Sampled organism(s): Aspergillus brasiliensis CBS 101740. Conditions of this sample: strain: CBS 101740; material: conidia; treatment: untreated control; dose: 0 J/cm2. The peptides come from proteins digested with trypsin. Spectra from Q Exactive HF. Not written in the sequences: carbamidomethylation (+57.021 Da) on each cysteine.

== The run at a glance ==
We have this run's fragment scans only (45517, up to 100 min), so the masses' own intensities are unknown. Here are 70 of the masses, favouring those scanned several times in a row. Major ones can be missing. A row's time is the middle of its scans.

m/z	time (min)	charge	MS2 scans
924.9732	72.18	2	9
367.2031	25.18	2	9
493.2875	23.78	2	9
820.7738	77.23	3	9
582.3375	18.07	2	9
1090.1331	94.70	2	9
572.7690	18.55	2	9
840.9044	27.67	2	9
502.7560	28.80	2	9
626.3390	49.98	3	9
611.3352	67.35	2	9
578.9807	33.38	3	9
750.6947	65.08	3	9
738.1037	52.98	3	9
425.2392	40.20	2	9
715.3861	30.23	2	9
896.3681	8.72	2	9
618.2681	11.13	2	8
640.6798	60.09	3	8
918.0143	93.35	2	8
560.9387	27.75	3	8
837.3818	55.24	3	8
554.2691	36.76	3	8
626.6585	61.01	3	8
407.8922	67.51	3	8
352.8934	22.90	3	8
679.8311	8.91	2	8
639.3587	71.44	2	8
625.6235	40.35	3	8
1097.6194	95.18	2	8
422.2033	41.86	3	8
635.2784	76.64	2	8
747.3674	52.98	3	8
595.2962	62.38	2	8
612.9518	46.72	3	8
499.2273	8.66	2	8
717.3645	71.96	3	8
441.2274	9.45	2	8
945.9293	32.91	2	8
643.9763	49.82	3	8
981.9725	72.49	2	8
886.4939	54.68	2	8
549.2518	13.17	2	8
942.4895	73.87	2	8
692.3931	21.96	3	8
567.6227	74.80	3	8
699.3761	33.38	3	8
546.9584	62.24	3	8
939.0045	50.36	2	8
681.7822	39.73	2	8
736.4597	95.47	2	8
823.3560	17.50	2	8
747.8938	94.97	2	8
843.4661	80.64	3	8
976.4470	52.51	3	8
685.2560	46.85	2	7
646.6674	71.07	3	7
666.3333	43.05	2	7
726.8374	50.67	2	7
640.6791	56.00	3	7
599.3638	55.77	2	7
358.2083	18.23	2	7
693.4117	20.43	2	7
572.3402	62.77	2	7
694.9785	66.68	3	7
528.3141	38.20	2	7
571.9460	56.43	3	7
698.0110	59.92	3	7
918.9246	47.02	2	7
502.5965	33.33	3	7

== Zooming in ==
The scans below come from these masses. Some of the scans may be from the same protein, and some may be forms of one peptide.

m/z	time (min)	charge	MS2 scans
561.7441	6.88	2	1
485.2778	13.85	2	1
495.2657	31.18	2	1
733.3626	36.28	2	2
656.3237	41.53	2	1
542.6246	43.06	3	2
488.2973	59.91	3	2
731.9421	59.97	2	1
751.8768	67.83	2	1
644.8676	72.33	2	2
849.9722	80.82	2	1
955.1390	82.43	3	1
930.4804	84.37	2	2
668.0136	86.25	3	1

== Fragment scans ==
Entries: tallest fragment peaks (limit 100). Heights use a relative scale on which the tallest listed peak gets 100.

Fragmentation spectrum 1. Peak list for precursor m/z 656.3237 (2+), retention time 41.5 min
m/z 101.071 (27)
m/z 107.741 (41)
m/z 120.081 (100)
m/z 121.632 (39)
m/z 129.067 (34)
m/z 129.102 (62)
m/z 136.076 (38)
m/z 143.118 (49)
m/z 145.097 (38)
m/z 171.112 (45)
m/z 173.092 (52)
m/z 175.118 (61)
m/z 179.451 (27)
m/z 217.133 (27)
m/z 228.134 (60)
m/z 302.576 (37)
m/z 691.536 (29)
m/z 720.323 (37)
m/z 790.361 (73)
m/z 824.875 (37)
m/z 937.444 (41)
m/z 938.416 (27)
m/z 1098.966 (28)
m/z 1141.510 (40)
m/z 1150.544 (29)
Peak labels: internal-AG-CO (101.071); F immonium (120.081); internal-AG (129.067); a2 (143.118); internal-TA-CO (145.097); b2 (171.112); internal-TA (173.092); y1 (175.118); b3 (228.134); y7 (790.361); y8 (937.444); y10 (1141.510)
Proposed peptide: VAGFFAENETAR
Est. probability: 90%

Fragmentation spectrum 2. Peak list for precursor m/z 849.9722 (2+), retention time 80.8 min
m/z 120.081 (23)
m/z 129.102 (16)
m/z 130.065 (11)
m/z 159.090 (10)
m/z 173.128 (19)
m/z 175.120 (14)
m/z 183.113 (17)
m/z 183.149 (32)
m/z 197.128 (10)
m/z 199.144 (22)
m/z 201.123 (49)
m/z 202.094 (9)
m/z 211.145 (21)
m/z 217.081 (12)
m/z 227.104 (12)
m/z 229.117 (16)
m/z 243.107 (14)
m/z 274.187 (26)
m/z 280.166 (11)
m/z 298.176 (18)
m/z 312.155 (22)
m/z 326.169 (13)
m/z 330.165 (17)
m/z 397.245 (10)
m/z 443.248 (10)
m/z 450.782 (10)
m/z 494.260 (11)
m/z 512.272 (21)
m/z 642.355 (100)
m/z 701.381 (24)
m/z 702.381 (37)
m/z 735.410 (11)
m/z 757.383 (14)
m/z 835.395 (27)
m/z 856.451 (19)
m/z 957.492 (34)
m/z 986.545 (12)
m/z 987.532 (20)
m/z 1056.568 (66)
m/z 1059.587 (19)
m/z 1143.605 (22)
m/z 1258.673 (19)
Peak labels: a2 (173.128); y1 (175.120); b2-H2O (183.113); b2 (201.123); internal-VDP (312.155); internal-IDT (330.165); internal-IIDT (443.248); b5-H2O (512.272); y5 (642.355); y6 (757.383); y7 (856.451); y8 (957.492); y9 (1056.568)
Proposed peptide: SIIDTIVTVDPEQLR
Est. probability: 90%

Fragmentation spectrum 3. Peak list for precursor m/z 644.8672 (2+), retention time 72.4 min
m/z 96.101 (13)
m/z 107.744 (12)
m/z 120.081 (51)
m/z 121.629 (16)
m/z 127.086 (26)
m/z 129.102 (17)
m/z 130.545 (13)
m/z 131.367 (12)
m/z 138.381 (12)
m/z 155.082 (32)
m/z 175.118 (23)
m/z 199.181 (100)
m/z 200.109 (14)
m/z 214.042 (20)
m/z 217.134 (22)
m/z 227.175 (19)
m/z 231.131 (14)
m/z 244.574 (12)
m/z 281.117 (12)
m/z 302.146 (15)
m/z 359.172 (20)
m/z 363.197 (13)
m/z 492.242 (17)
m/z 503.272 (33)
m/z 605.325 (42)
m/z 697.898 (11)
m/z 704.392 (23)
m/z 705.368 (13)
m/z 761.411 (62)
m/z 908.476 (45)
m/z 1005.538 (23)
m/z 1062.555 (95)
Peak labels: F immonium (120.081); internal-GP-CO (127.086); internal-GP (155.082); y1 (175.118); a2 (199.181); b2 (227.175); internal-GPFG (359.172); y3 (363.197); y4 (492.242); y9++ (503.272); y5 (605.325); y6 (704.392); y7 (761.411); y8 (908.476); y9 (1005.538); y10 (1062.555)
Proposed peptide: LIGPFGVLESTR
Est. probability: 99%

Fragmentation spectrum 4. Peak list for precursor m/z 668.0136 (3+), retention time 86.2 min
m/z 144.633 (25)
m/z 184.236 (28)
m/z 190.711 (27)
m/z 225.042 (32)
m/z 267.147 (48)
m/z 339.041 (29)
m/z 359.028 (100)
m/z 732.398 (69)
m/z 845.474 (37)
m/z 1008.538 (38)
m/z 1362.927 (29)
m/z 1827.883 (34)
Peak labels: a2 (267.147); y7 (732.398); y8 (845.474); y9 (1008.538); b17 (1827.883)
Proposed peptide: FFDLADALTYIATGAEKR
Est. probability: 60%

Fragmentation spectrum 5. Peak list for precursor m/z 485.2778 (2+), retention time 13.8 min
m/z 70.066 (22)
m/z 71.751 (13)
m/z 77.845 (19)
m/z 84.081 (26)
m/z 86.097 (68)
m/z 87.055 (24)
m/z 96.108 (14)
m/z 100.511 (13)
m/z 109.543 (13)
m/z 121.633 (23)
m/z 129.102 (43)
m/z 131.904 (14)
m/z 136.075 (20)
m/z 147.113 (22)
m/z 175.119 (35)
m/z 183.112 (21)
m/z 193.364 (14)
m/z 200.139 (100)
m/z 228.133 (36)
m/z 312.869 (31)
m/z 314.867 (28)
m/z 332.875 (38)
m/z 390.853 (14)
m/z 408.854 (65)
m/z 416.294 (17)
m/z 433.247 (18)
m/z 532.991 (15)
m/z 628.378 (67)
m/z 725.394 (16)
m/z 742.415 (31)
Peak labels: P immonium (70.066); K-NH3 immonium (84.081); L/I immonium (86.097); a1 (87.055); y1 (175.119); a2 (200.139); b2 (228.133); y3 (416.294); y5 (628.378); y6-NH3 (725.394); y6 (742.415)
Proposed peptide: NLNPDKLR
Est. probability: 70%

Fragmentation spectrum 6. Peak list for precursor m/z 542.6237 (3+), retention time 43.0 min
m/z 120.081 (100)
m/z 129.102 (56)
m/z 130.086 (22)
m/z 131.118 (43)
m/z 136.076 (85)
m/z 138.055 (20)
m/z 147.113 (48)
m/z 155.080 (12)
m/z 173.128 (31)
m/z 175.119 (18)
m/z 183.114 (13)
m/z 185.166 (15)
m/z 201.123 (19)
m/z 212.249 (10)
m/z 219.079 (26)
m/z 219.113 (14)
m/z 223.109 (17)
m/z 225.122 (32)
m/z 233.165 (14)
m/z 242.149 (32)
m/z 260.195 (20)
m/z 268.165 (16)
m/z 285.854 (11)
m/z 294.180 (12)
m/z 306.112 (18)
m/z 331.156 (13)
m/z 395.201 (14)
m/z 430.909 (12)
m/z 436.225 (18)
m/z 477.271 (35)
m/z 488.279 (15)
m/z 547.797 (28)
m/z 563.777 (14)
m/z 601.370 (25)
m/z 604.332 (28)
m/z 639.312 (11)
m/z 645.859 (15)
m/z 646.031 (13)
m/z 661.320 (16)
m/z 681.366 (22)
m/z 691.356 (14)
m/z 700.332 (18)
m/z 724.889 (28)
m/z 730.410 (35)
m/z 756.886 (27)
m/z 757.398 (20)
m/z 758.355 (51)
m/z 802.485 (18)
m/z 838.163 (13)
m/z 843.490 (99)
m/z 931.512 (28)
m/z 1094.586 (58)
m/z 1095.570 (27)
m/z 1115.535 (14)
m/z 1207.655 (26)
Peak labels: y1-H2O (129.102); y1-NH3 (130.086); Y immonium (136.076); y1 (147.113); a2 (173.128); b2-H2O (183.114); b2 (201.123); y2 (260.195); internal-SAM[+15.9949] (306.112); y9++ (547.797); y10++ (604.332); y13-CH4SO++ (724.889); y13++ (756.886); y7 (802.485); y8 (931.512); y9 (1094.586); y10 (1207.655)
Proposed peptide: ISAM[+15.9949]IYEETRGVLK
Est. probability: 99%

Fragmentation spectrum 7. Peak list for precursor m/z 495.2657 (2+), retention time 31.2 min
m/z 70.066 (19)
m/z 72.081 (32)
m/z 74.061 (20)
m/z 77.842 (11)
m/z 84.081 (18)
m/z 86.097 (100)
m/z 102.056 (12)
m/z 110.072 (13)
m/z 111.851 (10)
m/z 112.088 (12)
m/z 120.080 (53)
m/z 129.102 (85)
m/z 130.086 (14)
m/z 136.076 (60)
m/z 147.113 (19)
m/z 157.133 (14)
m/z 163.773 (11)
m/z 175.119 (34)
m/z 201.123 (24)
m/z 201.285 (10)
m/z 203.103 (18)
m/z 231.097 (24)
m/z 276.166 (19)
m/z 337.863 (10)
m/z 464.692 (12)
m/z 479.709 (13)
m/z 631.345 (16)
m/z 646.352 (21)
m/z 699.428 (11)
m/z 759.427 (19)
Peak labels: a1 (74.061); L/I immonium (86.097); E immonium (102.056); R-NH3 immonium (112.088); y1 (175.119); a2 (203.103); b2 (231.097); y2 (276.166); y6 (646.352); y7 (759.427)
Proposed peptide: TEIAALDTR
Est. probability: 65%

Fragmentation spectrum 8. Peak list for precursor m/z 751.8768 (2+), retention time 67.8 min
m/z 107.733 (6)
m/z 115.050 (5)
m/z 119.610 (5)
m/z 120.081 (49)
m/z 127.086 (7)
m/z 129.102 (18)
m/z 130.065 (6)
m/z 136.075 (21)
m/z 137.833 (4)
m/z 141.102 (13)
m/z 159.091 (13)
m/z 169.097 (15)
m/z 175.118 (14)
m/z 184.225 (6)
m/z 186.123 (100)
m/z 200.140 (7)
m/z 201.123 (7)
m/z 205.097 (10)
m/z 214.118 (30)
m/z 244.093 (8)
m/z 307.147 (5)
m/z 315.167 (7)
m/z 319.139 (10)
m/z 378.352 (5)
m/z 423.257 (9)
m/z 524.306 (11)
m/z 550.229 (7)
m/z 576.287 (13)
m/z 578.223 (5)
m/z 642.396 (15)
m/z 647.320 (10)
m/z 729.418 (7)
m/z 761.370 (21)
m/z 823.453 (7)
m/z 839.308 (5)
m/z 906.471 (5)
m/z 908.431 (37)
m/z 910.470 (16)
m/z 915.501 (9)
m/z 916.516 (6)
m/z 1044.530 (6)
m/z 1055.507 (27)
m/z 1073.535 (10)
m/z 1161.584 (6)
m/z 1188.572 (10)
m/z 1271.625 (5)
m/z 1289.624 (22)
Peak labels: y1-H2O (129.102); Y immonium (136.075); a2 (186.123); b2 (214.118); b3 (315.167); y3 (423.257); y4 (524.306); y7 (823.453); y8 (910.470); y9 (1073.535); y10 (1188.572); y11-H2O (1271.625); y11 (1289.624)
Proposed peptide: NVTDYSDALTYLK
Est. probability: 90%
Apparently also in the isolation window: FGNEFFNATWNR, charge 2, m/z 751.84; its peaks: y1 (175.118); b2 (205.097); b3 (319.139); y4 (576.287); y5 (647.320); y6 (761.370); y7 (908.431); y8 (1055.507)

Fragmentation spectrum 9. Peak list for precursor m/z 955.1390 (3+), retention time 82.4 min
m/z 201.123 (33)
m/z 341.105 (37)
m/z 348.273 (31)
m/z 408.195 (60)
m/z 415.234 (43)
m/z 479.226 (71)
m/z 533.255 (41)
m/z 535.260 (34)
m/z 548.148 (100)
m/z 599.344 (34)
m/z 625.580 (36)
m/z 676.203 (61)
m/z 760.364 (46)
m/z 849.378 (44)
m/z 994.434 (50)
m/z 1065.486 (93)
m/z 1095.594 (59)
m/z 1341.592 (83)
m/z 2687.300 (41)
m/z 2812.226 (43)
Peak labels: internal-SI (201.123); y3 (408.195); y4 (479.226); b11++ (533.255); y6-CH4SO (599.344); b16++ (849.378); b11 (1065.486); y10 (1095.594); b13 (1341.592)
Proposed peptide: HAGVAQDSIDAFEINEAFSVVALANM[+15.9949]K
Est. probability: 60%

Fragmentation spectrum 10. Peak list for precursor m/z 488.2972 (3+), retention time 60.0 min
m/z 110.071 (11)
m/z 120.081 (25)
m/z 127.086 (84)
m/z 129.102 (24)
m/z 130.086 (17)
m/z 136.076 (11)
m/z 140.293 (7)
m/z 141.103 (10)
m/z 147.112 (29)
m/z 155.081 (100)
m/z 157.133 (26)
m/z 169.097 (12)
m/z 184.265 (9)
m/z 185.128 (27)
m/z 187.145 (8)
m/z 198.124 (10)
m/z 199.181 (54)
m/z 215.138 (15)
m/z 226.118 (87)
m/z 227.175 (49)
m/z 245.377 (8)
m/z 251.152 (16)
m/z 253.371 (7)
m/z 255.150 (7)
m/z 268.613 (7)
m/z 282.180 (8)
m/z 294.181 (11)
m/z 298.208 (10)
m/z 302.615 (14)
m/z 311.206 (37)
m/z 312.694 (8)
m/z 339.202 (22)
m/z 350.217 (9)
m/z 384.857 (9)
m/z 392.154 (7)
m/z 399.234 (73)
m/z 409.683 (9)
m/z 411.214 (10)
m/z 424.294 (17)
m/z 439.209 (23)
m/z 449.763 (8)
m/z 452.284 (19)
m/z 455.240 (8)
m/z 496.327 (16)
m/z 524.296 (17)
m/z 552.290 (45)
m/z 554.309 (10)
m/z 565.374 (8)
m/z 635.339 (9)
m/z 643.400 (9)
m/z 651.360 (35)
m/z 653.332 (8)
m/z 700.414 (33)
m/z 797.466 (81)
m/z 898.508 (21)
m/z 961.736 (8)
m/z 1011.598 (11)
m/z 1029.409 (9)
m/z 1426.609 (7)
Peak labels: H immonium (110.071); F immonium (120.081); a2 (127.086); y1-H2O (129.102); y1-NH3 (130.086); internal-PA-CO (141.103); y1 (147.112); b2 (155.081); internal-AI-CO (157.133); internal-PA (169.097); internal-AI (185.128); internal-LT-CO (187.145); a3 (198.124); internal-II-CO (199.181); internal-LT (215.138); b3 (226.118); internal-II (227.175); internal-HL (251.152); internal-PAI (282.180); a4 (311.206); b4 (339.202); internal-HLV (350.217); y7++ (399.234); a5 (424.294); internal-PGFH (439.209); y8++ (449.763); b5 (452.284); internal-GFHL (455.240); y4 (496.327); internal-PGFHL (552.290); b6 (565.374); y5 (643.400); internal-PGFHLV (651.360); y6 (700.414); y7 (797.466); y8 (898.508); y9 (1011.598)
Proposed peptide: GPAIILTPGFHLVK
Est. probability: 99%

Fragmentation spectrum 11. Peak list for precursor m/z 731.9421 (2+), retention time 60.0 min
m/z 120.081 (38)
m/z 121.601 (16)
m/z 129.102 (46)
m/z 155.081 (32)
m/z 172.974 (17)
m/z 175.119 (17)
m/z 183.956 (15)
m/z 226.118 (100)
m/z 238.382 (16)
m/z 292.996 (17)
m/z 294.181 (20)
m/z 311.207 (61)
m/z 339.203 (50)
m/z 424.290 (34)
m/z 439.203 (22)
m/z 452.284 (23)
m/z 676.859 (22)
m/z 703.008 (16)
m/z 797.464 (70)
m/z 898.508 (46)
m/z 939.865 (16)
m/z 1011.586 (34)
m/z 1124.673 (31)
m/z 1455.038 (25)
Same neutral mass as scan 10, in a different charge state and at about the same time. Recurring here: scan 10's b2, b3, b4, b5, y7, y8 and y9.
Peak labels: F immonium (120.081); y1-H2O (129.102); b2 (155.081); b3 (226.118); a4 (311.207); b4 (339.203); a5 (424.290); internal-PGFH (439.203); b5 (452.284); y7 (797.464); y8 (898.508); y9 (1011.586); y10 (1124.673)
Proposed peptide: GPAIILTPGFHLVK
Est. probability: 90%

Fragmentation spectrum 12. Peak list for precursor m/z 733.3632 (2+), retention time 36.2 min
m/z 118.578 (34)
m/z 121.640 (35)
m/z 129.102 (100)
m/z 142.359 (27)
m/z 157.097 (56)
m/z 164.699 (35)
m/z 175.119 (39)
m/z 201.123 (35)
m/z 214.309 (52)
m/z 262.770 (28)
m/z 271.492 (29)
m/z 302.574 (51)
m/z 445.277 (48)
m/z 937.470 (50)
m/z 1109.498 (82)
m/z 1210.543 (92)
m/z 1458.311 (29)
Peak labels: a2 (129.102); b2 (157.097); internal-VT (201.123); y4 (445.277); y8 (937.470); y10 (1109.498); y11 (1210.543)
Proposed peptide: GVVTGDYAEEGLQK
Est. probability: 90%

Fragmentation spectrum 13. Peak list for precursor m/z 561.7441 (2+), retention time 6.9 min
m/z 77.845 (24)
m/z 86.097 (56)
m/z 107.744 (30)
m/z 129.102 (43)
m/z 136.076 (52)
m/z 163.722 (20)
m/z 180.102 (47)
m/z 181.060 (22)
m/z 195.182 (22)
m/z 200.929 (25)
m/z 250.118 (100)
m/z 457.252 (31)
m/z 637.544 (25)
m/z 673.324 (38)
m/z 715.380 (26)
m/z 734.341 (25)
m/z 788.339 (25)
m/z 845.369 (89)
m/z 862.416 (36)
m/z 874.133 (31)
Peak labels: Y immonium (136.076); a2 (250.118); y4 (457.252); y6 (673.324); y7 (788.339); y8 (845.369)
Proposed peptide: NYGDSEGQPR
Est. probability: 90%

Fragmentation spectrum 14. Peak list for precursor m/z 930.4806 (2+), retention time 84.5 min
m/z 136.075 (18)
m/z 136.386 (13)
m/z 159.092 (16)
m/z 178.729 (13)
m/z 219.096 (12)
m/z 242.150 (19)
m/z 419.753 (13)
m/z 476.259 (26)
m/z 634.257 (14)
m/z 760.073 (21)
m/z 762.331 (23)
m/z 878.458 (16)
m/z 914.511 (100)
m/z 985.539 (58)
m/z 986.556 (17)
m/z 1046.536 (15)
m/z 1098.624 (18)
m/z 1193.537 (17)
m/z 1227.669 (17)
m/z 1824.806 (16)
Peak labels: b3 (242.150); y4 (476.259); b7 (762.331); y8 (914.511); y9 (985.539); y10 (1098.624); y11 (1227.669)
Proposed peptide: AGLFDEEIAPVELPGFR
Est. probability: 90%

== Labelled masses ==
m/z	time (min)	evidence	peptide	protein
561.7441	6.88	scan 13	NYGDSEGQPR	AB hydrolase-1 domain-containing protein (A0A1L9UY89)
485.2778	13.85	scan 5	NLNPDKLR (uncertain)	acetyl-CoA C-acetyltransferase (A0A1L9UIZ2), if the peptide is right
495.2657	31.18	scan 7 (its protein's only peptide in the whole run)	TEIAALDTR (uncertain)	Uncharacterized protein (A0A1L9UAH0), if the peptide is right (rests on one peptide)
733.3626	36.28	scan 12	GVVTGDYAEEGLQK	AB hydrolase-1 domain-containing protein (A0A1L9UY89)
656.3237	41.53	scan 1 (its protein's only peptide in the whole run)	VAGFFAENETAR	Mitochondrial import inner membrane translocase subunit TIM44 (A0A1L9UQH9) (rests on one peptide)
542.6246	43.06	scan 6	ISAM[+15.9949]IYEETRGVLK	Histone H4 (A0A1L9UPB4)
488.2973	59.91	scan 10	GPAIILTPGFHLVK	AB hydrolase-1 domain-containing protein (A0A1L9UY89)
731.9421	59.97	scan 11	GPAIILTPGFHLVK	AB hydrolase-1 domain-containing protein (A0A1L9UY89)
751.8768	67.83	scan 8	NVTDYSDALTYLK	AB hydrolase-1 domain-containing protein (A0A1L9UY89)
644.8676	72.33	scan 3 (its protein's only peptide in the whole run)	LIGPFGVLESTR	ACT domain-containing protein (A0A1L9UI57) (rests on one peptide)
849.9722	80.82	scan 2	SIIDTIVTVDPEQLR	6-phosphogluconate dehydrogenase NADP-binding domain-containing protein (A0A1L9UEX3)
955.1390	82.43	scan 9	HAGVAQDSIDAFEINEAFSVVALANM[+15.9949]K (uncertain)	acetyl-CoA C-acetyltransferase (A0A1L9UIZ2), if the peptide is right
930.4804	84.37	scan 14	AGLFDEEIAPVELPGFR	acetyl-CoA C-acetyltransferase (A0A1L9UIZ2)
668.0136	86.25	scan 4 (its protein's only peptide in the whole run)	FFDLADALTYIATGAEKR (uncertain)	Carbohydrate kinase FGGY C-terminal domain-containing protein (A0A1L9UYL7), if the peptide is right (rests on one peptide)

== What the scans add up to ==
- Scans 8, 10, 11, 12 and 13: 4 peptides of AB hydrolase-1 domain-containing protein (ASPBRDRAFT_170790, A0A1L9UY89). These scans cover residues 28-41, 66-75, 83-95 and 274-287 of its 300 residues.